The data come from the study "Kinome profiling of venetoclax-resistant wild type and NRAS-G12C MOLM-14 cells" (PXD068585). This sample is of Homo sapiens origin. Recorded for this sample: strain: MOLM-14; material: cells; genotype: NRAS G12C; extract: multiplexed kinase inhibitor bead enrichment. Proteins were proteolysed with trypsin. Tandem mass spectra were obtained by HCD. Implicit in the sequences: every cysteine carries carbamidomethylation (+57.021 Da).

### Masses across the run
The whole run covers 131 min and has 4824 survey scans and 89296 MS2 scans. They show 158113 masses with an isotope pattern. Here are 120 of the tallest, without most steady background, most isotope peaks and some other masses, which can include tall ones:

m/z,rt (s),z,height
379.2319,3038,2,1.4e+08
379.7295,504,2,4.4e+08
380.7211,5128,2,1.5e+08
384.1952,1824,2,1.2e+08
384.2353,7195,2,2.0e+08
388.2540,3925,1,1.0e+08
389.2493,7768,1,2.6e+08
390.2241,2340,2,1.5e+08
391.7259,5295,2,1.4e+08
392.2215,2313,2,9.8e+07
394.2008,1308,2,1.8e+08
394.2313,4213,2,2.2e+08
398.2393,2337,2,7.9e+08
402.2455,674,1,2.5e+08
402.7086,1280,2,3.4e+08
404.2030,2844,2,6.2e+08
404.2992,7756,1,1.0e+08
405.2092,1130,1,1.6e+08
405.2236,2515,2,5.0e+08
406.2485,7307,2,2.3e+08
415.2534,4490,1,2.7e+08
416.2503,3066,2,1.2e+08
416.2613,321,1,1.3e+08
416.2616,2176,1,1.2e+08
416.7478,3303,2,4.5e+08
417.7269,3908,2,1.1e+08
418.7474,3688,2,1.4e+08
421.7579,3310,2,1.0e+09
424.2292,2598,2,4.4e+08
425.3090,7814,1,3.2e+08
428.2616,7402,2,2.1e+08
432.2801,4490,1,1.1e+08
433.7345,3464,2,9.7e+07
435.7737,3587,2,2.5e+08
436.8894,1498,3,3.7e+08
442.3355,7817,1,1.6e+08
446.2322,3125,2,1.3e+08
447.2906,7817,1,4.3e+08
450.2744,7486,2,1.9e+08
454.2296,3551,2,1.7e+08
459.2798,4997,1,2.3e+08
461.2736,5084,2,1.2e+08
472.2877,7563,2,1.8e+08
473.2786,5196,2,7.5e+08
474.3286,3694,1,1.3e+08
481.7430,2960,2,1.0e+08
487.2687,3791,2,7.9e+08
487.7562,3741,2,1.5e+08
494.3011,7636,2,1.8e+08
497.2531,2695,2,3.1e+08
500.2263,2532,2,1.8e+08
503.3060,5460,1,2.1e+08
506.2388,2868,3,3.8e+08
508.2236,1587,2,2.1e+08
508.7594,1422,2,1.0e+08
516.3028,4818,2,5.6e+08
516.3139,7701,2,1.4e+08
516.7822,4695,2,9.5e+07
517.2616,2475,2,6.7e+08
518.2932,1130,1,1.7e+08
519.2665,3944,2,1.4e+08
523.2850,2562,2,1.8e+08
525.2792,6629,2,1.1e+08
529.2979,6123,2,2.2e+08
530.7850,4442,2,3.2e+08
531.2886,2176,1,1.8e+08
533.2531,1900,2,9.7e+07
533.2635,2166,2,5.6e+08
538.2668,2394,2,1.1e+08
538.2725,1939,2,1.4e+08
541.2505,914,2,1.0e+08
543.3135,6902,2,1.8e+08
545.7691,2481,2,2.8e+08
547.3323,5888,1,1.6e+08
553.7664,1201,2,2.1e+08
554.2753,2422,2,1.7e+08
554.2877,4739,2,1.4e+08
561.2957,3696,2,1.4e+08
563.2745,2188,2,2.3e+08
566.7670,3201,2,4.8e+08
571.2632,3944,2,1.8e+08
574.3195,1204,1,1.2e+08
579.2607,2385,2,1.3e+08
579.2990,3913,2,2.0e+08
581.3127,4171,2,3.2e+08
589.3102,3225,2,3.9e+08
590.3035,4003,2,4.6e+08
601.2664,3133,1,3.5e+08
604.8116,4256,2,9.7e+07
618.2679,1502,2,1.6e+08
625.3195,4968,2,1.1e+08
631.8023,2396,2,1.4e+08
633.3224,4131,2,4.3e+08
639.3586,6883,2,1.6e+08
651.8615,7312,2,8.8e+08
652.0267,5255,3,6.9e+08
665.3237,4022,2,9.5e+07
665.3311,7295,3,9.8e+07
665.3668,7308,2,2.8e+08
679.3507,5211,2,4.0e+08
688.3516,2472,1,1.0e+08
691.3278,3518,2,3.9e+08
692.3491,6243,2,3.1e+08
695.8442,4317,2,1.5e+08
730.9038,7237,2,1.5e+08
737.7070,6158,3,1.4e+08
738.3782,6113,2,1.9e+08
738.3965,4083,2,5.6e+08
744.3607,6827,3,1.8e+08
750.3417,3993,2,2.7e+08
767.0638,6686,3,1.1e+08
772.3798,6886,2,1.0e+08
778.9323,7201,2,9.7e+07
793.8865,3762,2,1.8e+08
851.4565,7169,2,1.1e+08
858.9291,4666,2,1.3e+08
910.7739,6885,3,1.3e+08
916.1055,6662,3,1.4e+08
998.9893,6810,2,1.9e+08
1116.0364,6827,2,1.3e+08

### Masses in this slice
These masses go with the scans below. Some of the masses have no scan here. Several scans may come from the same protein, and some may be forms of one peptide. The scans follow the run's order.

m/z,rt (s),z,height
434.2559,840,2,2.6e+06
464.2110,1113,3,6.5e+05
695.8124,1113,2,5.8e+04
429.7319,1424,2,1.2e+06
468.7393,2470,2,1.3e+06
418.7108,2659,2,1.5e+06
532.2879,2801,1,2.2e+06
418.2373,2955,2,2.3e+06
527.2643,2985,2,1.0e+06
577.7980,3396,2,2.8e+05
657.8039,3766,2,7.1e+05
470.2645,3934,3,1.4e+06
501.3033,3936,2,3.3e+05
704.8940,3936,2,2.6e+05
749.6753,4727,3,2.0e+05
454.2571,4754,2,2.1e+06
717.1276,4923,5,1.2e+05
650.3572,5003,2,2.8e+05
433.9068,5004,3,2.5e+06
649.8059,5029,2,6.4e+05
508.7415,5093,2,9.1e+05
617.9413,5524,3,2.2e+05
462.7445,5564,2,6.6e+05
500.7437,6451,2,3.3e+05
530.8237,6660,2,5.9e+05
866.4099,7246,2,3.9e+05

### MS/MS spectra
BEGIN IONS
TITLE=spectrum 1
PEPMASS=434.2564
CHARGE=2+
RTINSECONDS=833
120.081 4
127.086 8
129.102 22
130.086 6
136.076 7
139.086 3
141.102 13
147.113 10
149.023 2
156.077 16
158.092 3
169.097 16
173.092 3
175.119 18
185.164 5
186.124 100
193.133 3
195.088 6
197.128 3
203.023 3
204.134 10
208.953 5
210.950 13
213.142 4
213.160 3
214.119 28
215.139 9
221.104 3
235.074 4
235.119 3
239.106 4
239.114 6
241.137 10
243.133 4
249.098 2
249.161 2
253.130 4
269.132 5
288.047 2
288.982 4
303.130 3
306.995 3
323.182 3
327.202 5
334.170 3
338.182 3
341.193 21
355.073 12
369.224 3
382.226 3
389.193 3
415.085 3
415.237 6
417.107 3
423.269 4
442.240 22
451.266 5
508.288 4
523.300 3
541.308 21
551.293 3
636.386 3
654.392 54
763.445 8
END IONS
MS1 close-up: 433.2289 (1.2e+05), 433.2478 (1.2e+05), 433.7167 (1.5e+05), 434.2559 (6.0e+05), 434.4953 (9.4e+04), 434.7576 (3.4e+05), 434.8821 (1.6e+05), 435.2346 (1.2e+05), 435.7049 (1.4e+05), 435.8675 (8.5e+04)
Fragment annotation: 147.11 y1, 204.13 y2, 341.19 y3, 442.24 y4, 541.31 y5, 654.39 y6, 214.12 b2, 327.20 b3, 129.10 y1-H2O, 130.09 y1-NH3, 323.18 y3-H2O, 523.30 y5-H2O, 636.39 y6-H2O, 186.12 a2, 185.16 internal VL-CO, 195.09 internal HG, 213.16 internal VL, 221.10 internal TH-H2O, 239.11 internal TH, 338.18 internal VTH, 451.27 internal LVTH
Best candidate: NVLVTHGK
Estimated confidence: firm

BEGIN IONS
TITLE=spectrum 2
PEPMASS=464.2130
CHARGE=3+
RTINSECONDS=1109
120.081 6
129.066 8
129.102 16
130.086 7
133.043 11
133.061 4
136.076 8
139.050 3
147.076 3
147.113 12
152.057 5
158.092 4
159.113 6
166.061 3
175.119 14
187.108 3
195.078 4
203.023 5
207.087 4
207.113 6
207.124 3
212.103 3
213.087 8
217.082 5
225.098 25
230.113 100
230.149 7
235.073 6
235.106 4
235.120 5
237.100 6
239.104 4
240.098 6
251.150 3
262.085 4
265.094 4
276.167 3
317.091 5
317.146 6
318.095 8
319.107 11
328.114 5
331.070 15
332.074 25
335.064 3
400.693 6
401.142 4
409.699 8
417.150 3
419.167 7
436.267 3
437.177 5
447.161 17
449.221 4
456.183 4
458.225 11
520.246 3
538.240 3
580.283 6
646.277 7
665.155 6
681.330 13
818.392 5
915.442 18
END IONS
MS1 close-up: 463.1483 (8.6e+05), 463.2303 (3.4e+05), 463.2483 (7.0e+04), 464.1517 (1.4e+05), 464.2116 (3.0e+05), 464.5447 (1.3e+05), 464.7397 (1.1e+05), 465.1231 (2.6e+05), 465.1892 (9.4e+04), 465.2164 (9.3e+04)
Fragment annotation: 175.12 y1, 580.28 y4, 681.33 y5, 818.39 y6, 409.70 y6^2, 915.44 y7, 458.23 y7^2, 538.24 y8^2, 646.28 y10^2, 187.11 b2, 158.09 y1-NH3, 400.69 y6-H2O^2, 449.22 y7-H2O^2, 159.11 a2, 133.04 immonium C(cam), 136.08 immonium Y
Best candidate: VSECPHTYQNR
Estimated confidence: good

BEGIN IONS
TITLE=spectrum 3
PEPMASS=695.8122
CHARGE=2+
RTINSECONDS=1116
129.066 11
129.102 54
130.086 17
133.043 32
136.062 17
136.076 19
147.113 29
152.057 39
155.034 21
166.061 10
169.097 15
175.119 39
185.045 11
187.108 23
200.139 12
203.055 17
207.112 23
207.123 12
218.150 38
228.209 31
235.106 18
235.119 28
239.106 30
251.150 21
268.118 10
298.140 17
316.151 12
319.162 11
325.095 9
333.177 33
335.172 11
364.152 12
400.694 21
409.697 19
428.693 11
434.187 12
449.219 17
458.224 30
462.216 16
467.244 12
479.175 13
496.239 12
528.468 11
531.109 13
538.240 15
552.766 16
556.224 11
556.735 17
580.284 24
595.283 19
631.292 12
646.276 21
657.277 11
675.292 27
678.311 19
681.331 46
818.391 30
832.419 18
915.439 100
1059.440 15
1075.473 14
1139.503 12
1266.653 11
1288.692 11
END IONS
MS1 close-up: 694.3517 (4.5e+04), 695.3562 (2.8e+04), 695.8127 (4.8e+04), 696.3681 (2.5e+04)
The same neutral mass as scan 2, in a different charge state and at about the same time. Shared peaks include that scan's y4, y5, y6, y6^2, y7, y7^2, y8^2 and y10^2.
Fragment annotation: 175.12 y1, 580.28 y4, 681.33 y5, 818.39 y6, 409.70 y6^2, 915.44 y7, 458.22 y7^2, 1075.47 y8, 538.24 y8^2, 646.28 y10^2, 187.11 b2, 316.15 b3, 400.69 y6-H2O^2, 449.22 y7-H2O^2, 169.10 b2-H2O, 298.14 b3-H2O, 133.04 immonium C(cam), 136.08 immonium Y
Best candidate: VSECPHTYQNR
Estimated confidence: firm

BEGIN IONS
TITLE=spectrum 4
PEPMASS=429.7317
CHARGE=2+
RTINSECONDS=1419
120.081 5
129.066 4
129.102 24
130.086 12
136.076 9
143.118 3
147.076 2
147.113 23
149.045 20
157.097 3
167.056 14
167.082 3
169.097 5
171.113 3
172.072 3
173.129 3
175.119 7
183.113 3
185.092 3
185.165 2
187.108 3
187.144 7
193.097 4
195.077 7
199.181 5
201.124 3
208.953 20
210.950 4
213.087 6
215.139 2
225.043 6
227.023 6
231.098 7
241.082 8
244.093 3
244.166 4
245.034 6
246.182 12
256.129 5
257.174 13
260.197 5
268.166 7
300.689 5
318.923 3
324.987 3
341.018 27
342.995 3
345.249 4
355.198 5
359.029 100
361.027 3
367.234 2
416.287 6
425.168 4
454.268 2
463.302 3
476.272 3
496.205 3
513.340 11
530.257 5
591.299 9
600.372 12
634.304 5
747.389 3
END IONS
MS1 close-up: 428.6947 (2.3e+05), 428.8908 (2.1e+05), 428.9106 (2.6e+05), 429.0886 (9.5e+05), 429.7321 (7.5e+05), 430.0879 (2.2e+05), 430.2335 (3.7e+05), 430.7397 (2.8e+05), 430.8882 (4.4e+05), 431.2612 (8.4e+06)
Fragment annotation: 147.11 y1, 246.18 y2, 345.25 y3, 416.29 y4, 513.34 y5, 257.17 y5^2, 600.37 y6, 300.69 y6^2, 129.10 y1-H2O, 130.09 y1-NH3, 241.08 b2-H2O, 425.17 b4-H2O, 496.21 b5-H2O, 231.10 a2, 256.13 internal SPA, 268.17 internal PAV, 355.20 internal SPAV, 367.23 internal PAVV
Best candidate: EESPAVVK
Estimated confidence: firm

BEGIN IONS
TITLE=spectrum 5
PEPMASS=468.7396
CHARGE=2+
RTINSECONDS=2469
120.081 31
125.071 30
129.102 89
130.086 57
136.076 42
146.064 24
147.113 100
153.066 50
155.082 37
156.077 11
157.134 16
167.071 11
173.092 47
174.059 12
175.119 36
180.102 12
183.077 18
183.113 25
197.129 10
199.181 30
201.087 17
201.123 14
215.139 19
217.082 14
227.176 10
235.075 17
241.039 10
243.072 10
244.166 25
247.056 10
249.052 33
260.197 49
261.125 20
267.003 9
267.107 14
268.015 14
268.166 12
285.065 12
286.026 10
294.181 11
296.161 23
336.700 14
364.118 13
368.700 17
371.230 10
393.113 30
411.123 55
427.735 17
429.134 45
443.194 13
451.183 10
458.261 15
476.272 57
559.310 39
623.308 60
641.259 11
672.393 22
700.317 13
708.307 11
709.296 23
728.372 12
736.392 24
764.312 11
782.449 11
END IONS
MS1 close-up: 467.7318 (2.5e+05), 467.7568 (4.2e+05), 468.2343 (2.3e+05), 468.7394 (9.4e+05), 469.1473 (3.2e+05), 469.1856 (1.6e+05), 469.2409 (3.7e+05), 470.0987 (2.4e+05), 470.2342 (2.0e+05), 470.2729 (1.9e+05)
Fragment annotation: 147.11 y1, 260.20 y2, 476.27 y4, 623.31 y5, 736.39 y6, 368.70 y6^2, 201.09 b2, 129.10 y1-H2O, 130.09 y1-NH3, 371.23 y3-H2O, 458.26 y4-H2O, 559.31 y5-CH4SO, 672.39 y6-CH4SO, 336.70 y6-CH4SO^2, 183.08 b2-H2O, 296.16 b3-H2O, 443.19 b4-H2O, 173.09 a2, 364.12 internal M(ox)SE
Best candidate: EALM(ox)SELK
Estimated confidence: firm

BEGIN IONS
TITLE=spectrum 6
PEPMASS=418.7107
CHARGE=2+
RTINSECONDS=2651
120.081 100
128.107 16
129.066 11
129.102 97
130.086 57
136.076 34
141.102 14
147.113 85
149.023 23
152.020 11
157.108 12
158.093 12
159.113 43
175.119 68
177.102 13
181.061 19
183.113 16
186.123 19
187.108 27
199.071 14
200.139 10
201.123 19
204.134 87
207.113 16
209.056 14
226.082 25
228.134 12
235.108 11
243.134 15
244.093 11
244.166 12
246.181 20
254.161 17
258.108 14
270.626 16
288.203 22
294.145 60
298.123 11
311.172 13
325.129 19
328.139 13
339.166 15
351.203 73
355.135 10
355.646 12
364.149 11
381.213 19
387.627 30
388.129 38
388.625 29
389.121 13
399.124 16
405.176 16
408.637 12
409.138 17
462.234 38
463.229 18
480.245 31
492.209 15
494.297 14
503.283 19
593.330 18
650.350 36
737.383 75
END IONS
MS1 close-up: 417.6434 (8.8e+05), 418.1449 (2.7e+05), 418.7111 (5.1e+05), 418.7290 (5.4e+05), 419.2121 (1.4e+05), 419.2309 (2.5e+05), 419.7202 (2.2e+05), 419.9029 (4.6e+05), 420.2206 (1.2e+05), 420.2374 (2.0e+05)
Fragment annotation: 147.11 y1, 204.13 y2, 351.20 y3, 480.25 y4, 593.33 y5, 244.09 b2, 129.10 y1-H2O, 130.09 y1-NH3, 186.12 y2-H2O, 187.11 y2-NH3, 462.23 y4-H2O, 226.08 b2-H2O, 339.17 b3-H2O, 120.08 immonium F
Best candidate: ENLEFGK
Estimated confidence: firm

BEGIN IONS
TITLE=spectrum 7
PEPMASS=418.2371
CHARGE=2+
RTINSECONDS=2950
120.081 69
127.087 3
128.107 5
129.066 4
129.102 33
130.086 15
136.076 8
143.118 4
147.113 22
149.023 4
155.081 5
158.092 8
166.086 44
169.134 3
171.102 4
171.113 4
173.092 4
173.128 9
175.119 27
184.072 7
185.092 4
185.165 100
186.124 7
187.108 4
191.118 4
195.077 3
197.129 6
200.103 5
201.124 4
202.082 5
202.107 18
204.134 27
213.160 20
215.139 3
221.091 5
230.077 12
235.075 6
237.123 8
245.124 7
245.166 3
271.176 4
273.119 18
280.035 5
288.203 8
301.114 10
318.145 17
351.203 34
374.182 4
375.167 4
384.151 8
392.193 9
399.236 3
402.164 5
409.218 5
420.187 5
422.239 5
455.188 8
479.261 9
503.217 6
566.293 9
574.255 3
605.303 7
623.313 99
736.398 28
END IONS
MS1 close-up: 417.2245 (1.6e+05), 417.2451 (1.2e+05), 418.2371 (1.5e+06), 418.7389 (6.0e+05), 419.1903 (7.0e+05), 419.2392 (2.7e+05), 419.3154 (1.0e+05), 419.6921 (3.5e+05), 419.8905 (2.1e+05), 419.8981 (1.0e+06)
Fragment annotation: 147.11 y1, 204.13 y2, 351.20 y3, 422.24 y4, 479.26 y5, 566.29 y6, 623.31 y7, 736.40 y8, 213.16 b2, 129.10 y1-H2O, 130.09 y1-NH3, 186.12 y2-H2O, 187.11 y2-NH3, 605.30 y7-H2O, 185.17 a2, 129.07 internal GA, 143.12 internal LG-CO, 171.11 internal LG, 184.07 internal GSG-H2O, 202.08 internal GSG, 273.12 internal GSGA, 120.08 immonium F
Best candidate: VLGSGAFGK
Estimated confidence: firm

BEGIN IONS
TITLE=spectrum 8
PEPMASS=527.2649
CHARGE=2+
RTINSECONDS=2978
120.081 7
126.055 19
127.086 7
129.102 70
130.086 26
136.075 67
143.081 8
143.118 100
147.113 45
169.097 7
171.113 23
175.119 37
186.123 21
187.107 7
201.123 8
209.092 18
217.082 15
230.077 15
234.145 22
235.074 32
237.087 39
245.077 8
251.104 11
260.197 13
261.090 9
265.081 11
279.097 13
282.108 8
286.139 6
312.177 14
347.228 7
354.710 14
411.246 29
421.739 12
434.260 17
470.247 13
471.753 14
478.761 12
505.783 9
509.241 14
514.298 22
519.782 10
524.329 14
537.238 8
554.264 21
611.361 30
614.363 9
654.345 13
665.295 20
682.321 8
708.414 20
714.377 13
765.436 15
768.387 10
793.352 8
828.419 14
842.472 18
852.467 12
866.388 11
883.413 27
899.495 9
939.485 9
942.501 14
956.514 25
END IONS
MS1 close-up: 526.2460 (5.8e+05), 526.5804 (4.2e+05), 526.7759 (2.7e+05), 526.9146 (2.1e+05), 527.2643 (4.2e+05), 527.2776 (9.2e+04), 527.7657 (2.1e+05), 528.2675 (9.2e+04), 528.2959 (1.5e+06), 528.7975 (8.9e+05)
Fragment annotation: 147.11 y1, 234.15 y2, 347.23 y3, 434.26 y4, 654.35 y6, 768.39 y7, 883.41 y8, 171.11 b2, 286.14 b3, 129.10 y1-H2O, 130.09 y1-NH3, 866.39 y8-NH3, 143.12 a2, 136.08 immonium Y
Best candidate: GLDNGYSISK
Estimated confidence: firm

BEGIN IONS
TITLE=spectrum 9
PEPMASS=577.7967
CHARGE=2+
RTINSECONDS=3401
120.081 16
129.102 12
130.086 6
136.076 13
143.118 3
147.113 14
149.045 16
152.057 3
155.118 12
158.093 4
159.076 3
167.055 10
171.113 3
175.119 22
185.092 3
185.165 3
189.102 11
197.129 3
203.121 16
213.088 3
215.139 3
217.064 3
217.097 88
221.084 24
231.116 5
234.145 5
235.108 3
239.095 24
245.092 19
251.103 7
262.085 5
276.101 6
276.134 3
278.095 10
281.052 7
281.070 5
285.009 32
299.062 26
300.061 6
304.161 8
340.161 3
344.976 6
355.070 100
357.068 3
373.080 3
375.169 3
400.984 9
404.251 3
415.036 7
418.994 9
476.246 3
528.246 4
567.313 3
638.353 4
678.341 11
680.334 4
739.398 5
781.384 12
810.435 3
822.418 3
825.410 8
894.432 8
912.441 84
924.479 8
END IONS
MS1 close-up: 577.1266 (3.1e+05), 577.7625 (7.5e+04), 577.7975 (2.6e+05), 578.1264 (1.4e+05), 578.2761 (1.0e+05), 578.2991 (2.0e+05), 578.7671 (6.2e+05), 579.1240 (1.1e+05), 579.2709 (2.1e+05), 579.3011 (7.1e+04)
Fragment annotation: 147.11 y1, 234.15 y2, 404.25 y4, 567.31 y5, 638.35 y6, 739.40 y7, 810.44 y8, 924.48 y9, 231.12 b2, 129.10 y1-H2O, 130.09 y1-NH3, 203.12 a2, 136.08 immonium Y
Best candidate: VMNATAYGISK
Estimated confidence: good

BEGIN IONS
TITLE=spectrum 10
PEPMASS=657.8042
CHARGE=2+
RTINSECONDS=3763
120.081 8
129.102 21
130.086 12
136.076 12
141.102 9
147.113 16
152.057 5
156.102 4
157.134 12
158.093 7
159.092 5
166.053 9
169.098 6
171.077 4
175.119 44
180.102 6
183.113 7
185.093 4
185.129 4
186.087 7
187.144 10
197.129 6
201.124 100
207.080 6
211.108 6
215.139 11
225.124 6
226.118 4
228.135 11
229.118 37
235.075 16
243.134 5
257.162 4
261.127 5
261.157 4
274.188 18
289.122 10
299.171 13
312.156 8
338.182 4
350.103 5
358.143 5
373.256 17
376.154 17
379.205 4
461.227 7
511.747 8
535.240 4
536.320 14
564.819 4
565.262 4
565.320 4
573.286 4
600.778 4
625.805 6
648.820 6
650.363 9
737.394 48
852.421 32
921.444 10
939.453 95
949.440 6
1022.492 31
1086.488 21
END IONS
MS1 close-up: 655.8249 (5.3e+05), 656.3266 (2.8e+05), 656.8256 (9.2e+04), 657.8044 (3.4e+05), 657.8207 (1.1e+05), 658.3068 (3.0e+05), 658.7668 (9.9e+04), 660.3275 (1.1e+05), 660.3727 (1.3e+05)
Fragment annotation: 175.12 y1, 274.19 y2, 373.26 y3, 536.32 y4, 650.36 y5, 737.39 y6, 852.42 y7, 939.45 y8, 1086.49 y9, 229.12 b2, 376.15 b3, 158.09 y1-NH3, 257.16 y2-NH3, 921.44 y8-H2O, 461.23 y8-H2O^2, 1022.49 y9-CH4SO, 535.24 y9-NH3^2, 211.11 b2-H2O, 312.16 b3-CH4SO, 358.14 b3-H2O, 201.12 a2, 625.81 parent-CH4SO^2, 207.08 internal M(ox)S-CO, 235.08 internal M(ox)S, 261.13 internal IM(ox), 350.10 internal M(ox)SD, 136.08 immonium Y
Best candidate: DIM(ox)SDSNYVVR
Estimated confidence: firm

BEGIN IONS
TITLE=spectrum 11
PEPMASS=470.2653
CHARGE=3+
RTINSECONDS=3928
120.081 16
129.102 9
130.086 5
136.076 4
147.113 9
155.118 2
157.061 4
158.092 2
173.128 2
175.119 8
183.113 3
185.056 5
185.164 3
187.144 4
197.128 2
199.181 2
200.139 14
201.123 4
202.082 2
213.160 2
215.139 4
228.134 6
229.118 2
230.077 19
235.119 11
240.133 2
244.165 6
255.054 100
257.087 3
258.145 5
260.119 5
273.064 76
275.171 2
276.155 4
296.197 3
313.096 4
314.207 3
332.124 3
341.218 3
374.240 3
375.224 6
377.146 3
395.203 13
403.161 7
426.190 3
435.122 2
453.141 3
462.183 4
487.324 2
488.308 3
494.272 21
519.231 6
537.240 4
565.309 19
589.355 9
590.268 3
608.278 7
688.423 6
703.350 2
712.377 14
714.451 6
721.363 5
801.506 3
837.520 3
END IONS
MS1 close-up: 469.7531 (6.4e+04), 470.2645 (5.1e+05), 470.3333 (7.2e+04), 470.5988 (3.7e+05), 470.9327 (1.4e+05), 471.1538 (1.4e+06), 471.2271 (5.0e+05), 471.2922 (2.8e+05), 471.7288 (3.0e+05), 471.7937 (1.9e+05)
Fragment annotation: 147.11 y1, 276.16 y2, 375.22 y3, 488.31 y4, 589.36 y5, 688.42 y6, 801.51 y7, 235.12 b2, 537.24 b5, 608.28 b6, 721.36 b7, 129.10 y1-H2O, 130.09 y1-NH3, 258.15 y2-H2O, 519.23 b5-H2O, 260.12 b5-H2O^2, 590.27 b6-H2O, 703.35 b7-H2O
Best candidate: HPSQSALVTIVEK
Estimated confidence: firm

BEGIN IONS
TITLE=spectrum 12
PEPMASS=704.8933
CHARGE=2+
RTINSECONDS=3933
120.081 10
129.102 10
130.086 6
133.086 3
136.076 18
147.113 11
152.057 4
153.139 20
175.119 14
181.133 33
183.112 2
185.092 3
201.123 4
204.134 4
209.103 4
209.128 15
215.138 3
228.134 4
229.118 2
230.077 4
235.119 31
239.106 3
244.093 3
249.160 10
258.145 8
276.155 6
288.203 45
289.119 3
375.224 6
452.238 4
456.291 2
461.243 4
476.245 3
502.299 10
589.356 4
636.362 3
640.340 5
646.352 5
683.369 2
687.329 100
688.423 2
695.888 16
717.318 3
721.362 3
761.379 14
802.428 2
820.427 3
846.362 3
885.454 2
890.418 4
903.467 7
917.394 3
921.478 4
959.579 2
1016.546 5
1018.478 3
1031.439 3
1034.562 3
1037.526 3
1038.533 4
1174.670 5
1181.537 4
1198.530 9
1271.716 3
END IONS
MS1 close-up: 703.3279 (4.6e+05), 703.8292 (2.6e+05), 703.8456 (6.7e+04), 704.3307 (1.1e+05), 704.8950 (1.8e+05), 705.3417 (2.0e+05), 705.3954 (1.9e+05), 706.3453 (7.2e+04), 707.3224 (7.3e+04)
Same neutral mass as scan 11, at another charge and at about the same time. The peaks in common include scan 11's b2, b7, y1, y2, y3, y5 and y6.
Fragment annotation: 147.11 y1, 276.16 y2, 375.22 y3, 589.36 y5, 688.42 y6, 959.58 y9, 1174.67 y11, 1271.72 y12, 636.36 y12^2, 235.12 b2, 721.36 b7, 820.43 b8, 921.48 b9, 461.24 b9^2, 1034.56 b10, 129.10 y1-H2O, 130.09 y1-NH3, 258.15 y2-H2O, 903.47 b9-H2O, 452.24 b9-H2O^2, 1016.55 b10-H2O, 695.89 parent-H2O^2
Best candidate: HPSQSALVTIVEK
Estimated confidence: firm

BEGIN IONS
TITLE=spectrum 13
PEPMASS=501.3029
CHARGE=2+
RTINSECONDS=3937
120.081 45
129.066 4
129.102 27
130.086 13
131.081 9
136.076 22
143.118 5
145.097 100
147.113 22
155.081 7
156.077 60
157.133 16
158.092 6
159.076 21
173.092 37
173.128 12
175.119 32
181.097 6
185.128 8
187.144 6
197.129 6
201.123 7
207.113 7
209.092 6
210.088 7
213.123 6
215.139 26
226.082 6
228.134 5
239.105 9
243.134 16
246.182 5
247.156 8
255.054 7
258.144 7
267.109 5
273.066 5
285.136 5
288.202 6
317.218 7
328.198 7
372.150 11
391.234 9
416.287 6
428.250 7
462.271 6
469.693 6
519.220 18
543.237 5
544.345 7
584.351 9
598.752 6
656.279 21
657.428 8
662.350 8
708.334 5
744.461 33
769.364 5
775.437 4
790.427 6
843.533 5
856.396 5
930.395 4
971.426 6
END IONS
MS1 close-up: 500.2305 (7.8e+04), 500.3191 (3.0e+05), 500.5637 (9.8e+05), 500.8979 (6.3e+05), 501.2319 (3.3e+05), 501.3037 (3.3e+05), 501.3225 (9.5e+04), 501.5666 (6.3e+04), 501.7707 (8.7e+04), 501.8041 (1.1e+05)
Fragment annotation: 147.11 y1, 246.18 y2, 317.22 y3, 416.29 y4, 544.35 y5, 657.43 y6, 744.46 y7, 843.53 y8, 159.08 b2, 258.14 b3, 129.10 y1-H2O, 130.09 y1-NH3, 131.08 a2
Best candidate: TGVSIQVAVK
Estimated confidence: firm

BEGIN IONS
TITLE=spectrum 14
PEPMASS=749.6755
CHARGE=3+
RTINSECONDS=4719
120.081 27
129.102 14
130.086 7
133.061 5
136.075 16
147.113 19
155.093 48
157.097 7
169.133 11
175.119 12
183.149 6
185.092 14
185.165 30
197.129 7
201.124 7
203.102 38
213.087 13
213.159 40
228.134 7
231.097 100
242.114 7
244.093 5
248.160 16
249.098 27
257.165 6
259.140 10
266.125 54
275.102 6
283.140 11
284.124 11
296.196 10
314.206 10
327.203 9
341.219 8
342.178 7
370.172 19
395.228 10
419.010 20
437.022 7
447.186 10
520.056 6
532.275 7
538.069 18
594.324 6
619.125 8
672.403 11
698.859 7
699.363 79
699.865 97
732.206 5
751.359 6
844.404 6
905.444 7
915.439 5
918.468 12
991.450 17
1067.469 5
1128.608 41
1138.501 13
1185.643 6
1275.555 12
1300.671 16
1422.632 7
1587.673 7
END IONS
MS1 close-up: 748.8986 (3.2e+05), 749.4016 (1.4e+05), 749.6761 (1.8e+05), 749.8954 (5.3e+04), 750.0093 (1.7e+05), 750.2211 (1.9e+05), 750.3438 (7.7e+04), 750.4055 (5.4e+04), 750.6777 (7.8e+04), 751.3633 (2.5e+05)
Fragment annotation: 147.11 y1, 248.16 y2, 395.23 y3, 594.32 y5, 1067.47 y9, 1138.50 y10, 1275.56 y11, 1422.63 y12, 991.45 y17^2, 266.13 b2, 129.10 y1-H2O, 130.09 y1-NH3, 249.10 b2-NH3, 283.14 internal QPG, 284.12 internal PGE, 447.19 internal PGEY, 120.08 immonium F, 136.08 immonium Y
Best candidate: HQPGEYIFHAENDDAQFTK
Estimated confidence: firm

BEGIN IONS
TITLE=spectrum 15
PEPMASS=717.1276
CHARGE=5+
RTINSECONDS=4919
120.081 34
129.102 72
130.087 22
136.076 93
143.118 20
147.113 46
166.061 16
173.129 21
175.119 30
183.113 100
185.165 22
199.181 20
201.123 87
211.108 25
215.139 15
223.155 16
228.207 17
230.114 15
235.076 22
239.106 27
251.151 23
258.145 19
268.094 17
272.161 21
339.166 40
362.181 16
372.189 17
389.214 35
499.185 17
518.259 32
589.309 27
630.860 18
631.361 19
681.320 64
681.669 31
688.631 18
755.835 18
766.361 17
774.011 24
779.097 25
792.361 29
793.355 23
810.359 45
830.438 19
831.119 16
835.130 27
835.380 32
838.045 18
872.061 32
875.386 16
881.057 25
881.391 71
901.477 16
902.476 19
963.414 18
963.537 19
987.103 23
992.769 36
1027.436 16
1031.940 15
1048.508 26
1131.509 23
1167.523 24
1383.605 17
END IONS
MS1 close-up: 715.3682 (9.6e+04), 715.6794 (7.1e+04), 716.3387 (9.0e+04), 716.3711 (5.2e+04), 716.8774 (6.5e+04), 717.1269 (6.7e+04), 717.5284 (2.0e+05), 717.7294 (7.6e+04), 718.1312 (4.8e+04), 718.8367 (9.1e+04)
Fragment annotation: 147.11 y1, 389.21 y3, 518.26 y4, 681.32 y5, 810.36 y6, 1167.52 y9, 1383.61 y11, 963.41 y16^2, 1031.94 y17^2, 774.01 y20^3, 129.10 y1-H2O, 130.09 y1-NH3, 258.15 y2-NH3, 372.19 y3-NH3, 792.36 y6-H2O, 211.11 b2-H2O, 339.17 b3-H2O, 589.31 b5-H2O, 1131.51 b10-H2O, 201.12 a2, 223.16 internal IH-CO, 251.15 internal IH, 120.08 immonium F, 136.08 immonium Y
Best candidate: EVQIHPDSDQISGLHGNSFHSEDEIEYENQK
Estimated confidence: good

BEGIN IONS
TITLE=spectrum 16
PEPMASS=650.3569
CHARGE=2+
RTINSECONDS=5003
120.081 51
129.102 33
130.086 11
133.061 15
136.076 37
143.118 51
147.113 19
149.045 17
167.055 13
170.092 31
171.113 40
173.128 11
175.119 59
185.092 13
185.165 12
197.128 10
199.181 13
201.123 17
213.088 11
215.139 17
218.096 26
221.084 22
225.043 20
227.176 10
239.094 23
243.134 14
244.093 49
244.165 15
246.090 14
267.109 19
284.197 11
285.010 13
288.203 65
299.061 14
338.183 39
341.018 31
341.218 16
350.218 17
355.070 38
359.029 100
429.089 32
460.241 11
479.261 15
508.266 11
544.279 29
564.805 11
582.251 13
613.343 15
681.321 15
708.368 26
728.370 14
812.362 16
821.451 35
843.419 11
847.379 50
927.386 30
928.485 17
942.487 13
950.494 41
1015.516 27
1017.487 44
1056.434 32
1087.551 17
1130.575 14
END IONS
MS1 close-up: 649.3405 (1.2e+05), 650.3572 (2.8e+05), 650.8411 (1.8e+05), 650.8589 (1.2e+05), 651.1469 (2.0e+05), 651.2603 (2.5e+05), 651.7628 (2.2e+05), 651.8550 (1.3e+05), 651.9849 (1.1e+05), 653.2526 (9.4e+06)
Fragment annotation: 175.12 y1, 288.20 y2, 708.37 y6, 821.45 y7, 950.49 y8, 1087.55 y9, 544.28 y9^2, 350.22 b3, 479.26 b4, 185.17 a2, 120.08 immonium F
Best candidate: VLHELFGTDIR
Estimated confidence: firm
Further peaks fit a co-eluting peptide: AVIGIGIEEEDR [z=2] - 171.11 b2, 284.20 b3, 341.22 b4, 847.38 y7, 1017.49 y9

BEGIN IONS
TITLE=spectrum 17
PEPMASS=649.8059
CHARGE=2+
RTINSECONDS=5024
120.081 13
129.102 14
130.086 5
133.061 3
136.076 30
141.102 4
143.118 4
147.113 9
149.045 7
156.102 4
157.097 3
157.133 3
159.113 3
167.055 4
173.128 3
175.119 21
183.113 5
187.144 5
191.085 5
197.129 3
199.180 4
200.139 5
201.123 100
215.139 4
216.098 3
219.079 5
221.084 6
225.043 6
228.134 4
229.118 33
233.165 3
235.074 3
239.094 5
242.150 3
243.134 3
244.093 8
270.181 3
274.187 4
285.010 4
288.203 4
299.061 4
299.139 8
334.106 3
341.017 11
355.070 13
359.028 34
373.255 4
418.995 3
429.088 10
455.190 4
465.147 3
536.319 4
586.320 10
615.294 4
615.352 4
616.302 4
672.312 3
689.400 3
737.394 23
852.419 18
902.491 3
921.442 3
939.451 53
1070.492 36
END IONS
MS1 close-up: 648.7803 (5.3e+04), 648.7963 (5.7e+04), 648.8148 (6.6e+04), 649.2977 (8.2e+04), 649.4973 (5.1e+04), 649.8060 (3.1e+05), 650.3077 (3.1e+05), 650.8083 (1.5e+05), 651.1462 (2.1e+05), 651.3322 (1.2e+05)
Compared with scan 10, this peptide measures about 16.00 Da lighter. Recurring here: scan 10's b2, y1, y2, y3, y4, y6, y7 and y8. Shifted by that mass: scan 10's y9 to 1070.49.
Fragment annotation: 175.12 y1, 274.19 y2, 373.26 y3, 536.32 y4, 737.39 y6, 852.42 y7, 939.45 y8, 1070.49 y9, 229.12 b2, 921.44 y8-H2O, 201.12 a2, 191.09 internal MS-CO, 219.08 internal MS, 334.11 internal MSD, 136.08 immonium Y
Best candidate: DIMSDSNYVVR
Estimated confidence: firm

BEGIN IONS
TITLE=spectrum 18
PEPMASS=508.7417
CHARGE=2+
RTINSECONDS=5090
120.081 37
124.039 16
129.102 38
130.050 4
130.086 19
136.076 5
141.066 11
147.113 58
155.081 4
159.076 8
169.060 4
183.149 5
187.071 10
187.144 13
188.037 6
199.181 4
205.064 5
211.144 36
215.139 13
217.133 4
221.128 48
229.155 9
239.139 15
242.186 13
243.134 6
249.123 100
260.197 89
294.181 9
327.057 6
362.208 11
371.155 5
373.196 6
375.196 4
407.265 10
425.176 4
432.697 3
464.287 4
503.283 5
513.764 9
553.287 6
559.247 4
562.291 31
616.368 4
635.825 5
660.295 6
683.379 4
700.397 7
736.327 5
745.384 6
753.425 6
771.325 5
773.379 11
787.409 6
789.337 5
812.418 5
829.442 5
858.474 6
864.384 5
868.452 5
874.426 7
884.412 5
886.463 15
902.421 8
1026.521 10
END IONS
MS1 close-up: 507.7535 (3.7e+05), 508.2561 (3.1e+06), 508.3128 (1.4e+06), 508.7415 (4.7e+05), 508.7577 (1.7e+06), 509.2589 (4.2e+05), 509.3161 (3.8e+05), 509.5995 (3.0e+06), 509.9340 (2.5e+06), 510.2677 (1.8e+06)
Fragment annotation: 147.11 y1, 294.18 y2, 683.38 y5, 812.42 y6, 205.06 b2, 129.10 y1-H2O, 130.09 y1-NH3, 141.07 b2-CH4SO, 120.08 immonium F
Best candidate: GM(ox)EFLEFK
Estimated confidence: good

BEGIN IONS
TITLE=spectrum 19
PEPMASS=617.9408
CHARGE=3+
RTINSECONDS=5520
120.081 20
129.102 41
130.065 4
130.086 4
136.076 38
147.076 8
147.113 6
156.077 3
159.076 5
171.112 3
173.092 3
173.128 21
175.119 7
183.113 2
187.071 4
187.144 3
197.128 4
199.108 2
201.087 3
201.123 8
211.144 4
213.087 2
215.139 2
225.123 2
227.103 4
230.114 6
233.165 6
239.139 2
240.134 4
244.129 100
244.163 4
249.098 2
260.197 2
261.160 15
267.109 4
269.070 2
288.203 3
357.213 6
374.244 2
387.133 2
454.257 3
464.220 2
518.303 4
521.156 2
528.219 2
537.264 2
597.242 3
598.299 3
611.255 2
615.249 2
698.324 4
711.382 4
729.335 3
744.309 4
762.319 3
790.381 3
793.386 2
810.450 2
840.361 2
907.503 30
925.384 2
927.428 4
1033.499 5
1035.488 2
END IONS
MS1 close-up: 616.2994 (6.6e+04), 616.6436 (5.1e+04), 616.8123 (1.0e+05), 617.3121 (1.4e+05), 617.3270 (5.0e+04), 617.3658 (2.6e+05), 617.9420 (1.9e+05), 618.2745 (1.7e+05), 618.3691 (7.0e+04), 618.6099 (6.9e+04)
Fragment annotation: 230.11 y2, 729.34 y6, 927.43 y8, 464.22 y8^2, 267.11 b2, 528.22 b4, 615.25 b5, 762.32 b6, 925.38 b7, 213.09 y2-NH3, 249.10 b2-H2O, 597.24 b5-H2O, 744.31 b6-H2O, 698.32 internal PTFQSH, 120.08 immonium F, 136.08 immonium Y
Best candidate: EHNFSFYPTFQSHPN
Estimated confidence: good

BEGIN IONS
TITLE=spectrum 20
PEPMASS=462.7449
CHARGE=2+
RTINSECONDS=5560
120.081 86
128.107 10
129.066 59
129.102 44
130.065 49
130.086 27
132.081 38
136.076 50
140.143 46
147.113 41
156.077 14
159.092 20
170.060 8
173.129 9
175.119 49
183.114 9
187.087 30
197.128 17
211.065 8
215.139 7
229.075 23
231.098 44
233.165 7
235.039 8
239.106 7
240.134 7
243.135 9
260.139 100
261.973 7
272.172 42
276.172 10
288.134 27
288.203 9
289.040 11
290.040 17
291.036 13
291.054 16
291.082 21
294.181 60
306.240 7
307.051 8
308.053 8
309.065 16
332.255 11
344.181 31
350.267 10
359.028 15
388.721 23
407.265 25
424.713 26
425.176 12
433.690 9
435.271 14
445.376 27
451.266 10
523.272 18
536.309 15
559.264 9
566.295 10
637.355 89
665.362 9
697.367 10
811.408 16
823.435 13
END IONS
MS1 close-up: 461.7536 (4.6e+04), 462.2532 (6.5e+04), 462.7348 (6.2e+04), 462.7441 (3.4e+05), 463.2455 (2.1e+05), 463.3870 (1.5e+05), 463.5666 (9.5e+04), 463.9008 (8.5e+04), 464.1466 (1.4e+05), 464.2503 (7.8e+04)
Fragment annotation: 147.11 y1, 294.18 y2, 407.27 y3, 536.31 y4, 637.36 y5, 823.44 y6, 288.13 b2, 129.10 y1-H2O, 130.09 y1-NH3, 276.17 y2-H2O, 260.14 a2, 344.18 internal TEI, 120.08 immonium F, 159.09 immonium W
Best candidate: TWTEIFK
Estimated confidence: firm

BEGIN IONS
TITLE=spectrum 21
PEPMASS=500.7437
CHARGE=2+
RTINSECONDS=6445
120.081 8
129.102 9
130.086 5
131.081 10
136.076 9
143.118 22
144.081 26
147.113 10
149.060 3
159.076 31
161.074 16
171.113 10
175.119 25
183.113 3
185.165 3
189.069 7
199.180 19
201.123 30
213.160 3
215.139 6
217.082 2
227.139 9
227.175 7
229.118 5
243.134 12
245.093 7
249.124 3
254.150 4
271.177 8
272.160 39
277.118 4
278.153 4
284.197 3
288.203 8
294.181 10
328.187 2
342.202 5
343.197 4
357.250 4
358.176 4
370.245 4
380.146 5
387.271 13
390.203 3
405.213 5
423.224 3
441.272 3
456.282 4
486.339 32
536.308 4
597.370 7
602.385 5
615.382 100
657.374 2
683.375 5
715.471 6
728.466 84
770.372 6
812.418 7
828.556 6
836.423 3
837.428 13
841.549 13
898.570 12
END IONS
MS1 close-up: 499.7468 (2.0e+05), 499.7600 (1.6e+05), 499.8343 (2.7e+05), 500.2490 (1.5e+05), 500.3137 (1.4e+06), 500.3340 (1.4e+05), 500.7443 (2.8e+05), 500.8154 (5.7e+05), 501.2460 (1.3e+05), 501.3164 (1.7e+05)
Relative to scan 18, this peptide measures about 16.00 Da lighter. The peaks in common include scan 18's y1, y2, y5 and y6. Shifted by that mass: scan 18's b2 to 189.07.
Fragment annotation: 147.11 y1, 294.18 y2, 423.22 y3, 536.31 y4, 683.38 y5, 812.42 y6, 189.07 b2, 129.10 y1-H2O, 130.09 y1-NH3, 405.21 y3-H2O, 161.07 a2, 120.08 immonium F
Best candidate: GMEFLEFK
Estimated confidence: good
Further peaks fit a co-eluting peptide: TGLIEVVLR [z=2] - 159.08 b2, 175.12 y1, 272.16 b3, 288.20 y2, 387.27 y3, 486.34 y4, 615.38 y5, 728.47 y6, 841.55 y7, 898.57 y8

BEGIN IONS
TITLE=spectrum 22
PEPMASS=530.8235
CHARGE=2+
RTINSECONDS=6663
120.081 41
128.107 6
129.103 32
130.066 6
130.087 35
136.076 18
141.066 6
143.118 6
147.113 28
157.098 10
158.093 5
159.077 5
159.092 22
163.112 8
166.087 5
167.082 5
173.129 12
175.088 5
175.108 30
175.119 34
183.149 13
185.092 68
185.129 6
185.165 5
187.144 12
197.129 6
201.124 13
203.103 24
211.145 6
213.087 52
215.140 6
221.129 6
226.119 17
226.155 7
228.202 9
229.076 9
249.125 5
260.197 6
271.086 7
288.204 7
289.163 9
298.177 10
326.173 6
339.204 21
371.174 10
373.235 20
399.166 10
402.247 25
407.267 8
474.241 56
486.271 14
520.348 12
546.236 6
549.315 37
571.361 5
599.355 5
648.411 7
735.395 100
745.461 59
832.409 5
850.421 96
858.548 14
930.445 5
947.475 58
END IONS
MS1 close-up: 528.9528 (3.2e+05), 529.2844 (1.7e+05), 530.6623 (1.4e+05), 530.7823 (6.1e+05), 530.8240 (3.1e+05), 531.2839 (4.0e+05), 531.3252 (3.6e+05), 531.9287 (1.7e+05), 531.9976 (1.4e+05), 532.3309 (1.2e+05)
Fragment annotation: 147.11 y1, 260.20 y2, 407.27 y3, 520.35 y4, 648.41 y5, 745.46 y6, 373.24 y6^2, 858.55 y7, 203.10 b2, 129.10 y1-H2O, 130.09 y1-NH3, 185.09 b2-H2O, 298.18 b3-H2O, 175.11 a2, 339.20 internal LPQ, 486.27 internal PQLF, 599.36 internal PQLFL, 120.08 immonium F
Best candidate: TTLPQLFLK
Estimated confidence: firm

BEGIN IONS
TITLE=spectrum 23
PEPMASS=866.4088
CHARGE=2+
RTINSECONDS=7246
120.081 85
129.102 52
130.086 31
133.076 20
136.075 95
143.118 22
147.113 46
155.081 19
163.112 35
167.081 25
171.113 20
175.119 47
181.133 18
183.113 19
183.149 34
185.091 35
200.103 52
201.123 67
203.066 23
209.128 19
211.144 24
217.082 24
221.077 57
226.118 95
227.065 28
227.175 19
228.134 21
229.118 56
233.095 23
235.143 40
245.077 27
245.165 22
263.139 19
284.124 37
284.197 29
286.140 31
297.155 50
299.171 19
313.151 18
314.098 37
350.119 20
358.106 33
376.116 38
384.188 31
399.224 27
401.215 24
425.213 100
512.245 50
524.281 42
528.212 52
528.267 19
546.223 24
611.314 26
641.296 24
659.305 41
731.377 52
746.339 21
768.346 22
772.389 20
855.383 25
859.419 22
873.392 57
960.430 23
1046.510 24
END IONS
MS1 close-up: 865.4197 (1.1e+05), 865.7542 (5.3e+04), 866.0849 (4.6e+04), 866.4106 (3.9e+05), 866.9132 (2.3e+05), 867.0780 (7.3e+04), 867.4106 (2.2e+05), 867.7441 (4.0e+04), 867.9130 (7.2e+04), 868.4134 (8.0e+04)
Fragment annotation: 221.08 y2, 350.12 y3, 873.39 y8, 960.43 y9, 376.12 b3, 546.22 b5, 659.31 b6, 772.39 b7, 859.42 b8, 203.07 y2-H2O, 855.38 y8-H2O, 358.11 b3-H2O, 528.21 b5-H2O, 641.30 b6-H2O, 233.10 a2, 284.20 internal LGL, 286.14 internal DLG, 297.16 internal PQA, 299.17 internal AQV, 313.15 internal SPQ, 384.19 internal SPQA, 399.22 internal DLGL, 425.21 internal PQAQ, 524.28 internal PQAQV
Best candidate: EMDLGLLSPQAQVEDS
Estimated confidence: good

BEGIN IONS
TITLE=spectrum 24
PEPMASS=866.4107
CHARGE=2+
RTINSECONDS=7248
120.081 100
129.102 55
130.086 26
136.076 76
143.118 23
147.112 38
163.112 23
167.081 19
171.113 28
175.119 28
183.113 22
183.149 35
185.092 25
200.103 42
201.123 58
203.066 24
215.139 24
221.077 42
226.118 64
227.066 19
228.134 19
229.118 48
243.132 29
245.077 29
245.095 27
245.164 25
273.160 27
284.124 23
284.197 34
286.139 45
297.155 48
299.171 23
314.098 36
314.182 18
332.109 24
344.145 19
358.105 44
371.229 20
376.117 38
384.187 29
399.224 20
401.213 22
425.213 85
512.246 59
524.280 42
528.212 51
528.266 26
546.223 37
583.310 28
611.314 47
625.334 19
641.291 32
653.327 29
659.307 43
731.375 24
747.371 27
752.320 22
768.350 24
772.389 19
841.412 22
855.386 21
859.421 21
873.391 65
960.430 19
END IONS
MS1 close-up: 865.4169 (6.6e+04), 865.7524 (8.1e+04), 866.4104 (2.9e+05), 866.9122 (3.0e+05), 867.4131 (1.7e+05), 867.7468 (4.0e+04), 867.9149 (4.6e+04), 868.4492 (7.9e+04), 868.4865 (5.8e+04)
Same precursor as scan 23 and at about the same time. Shared peaks include scan 23's b3, b5, b6, b7, b8, y2, y8 and y9.
Fragment annotation: 221.08 y2, 873.39 y8, 960.43 y9, 376.12 b3, 546.22 b5, 659.31 b6, 772.39 b7, 859.42 b8, 203.07 y2-H2O, 332.11 y3-H2O, 855.39 y8-H2O, 358.11 b3-H2O, 528.21 b5-H2O, 641.29 b6-H2O, 841.41 b8-H2O, 284.20 internal LGL, 286.14 internal DLG, 297.16 internal PQA, 299.17 internal AQV, 344.15 internal VED, 371.23 internal GLLS, 384.19 internal SPQA, 399.22 internal DLGL, 425.21 internal PQAQ, 524.28 internal PQAQV, 653.33 internal PQAQVE
Best candidate: EMDLGLLSPQAQVEDS
Estimated confidence: good

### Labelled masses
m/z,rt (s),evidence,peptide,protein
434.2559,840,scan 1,NVLVTHGK,FLT3
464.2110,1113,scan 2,VSECPHTYQNR,FLT3
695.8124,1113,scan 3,VSECPHTYQNR,FLT3
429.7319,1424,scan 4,EESPAVVK,FLT3
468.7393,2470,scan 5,EALM(ox)SELK,FLT3 (or a close relative)
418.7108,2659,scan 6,ENLEFGK,FLT3
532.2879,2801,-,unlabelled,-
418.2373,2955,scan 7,VLGSGAFGK,FLT3 (or a close relative)
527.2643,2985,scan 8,GLDNGYSISK,FLT3
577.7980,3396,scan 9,VMNATAYGISK,FLT3
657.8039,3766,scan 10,DIM(ox)SDSNYVVR,FLT3
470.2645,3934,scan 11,HPSQSALVTIVEK,FLT3
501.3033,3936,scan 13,TGVSIQVAVK,FLT3
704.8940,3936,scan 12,HPSQSALVTIVEK,FLT3
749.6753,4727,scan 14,HQPGEYIFHAENDDAQFTK,FLT3
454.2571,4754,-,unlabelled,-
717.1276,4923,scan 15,EVQIHPDSDQISGLHGNSFHSEDEIEYENQK,FLT3
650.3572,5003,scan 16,VLHELFGTDIR,FLT3
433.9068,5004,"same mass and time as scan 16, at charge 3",VLHELFGTDIR,FLT3
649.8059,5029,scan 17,DIMSDSNYVVR,FLT3
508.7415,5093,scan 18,GM(ox)EFLEFK,FLT3
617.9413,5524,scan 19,EHNFSFYPTFQSHPN,FLT3
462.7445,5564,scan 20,TWTEIFK,FLT3
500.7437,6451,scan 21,GMEFLEFK,FLT3
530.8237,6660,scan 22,TTLPQLFLK,FLT3
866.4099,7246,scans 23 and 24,EMDLGLLSPQAQVEDS,FLT3

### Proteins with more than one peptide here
- Scans 1, 2, 3, 4, 5, 6, 7, 8, 9, 10, 11, 12, 13, 14, 15, 16, 17, 18, 19, 20, 21, 22, 23 and 24: 19 peptides of Receptor-type tyrosine-protein kinase FLT3 (FLT3, P36888). These scans cover residues 208-215, 220-230, 255-263, 335-347, 396-405, 411-429, 608-644, 656-663, 713-734, 742-772, 798-805, 816-823, 835-845, 962-972 and 978-993 of its 993 residues. 2 of the peptides could also come from a close relative.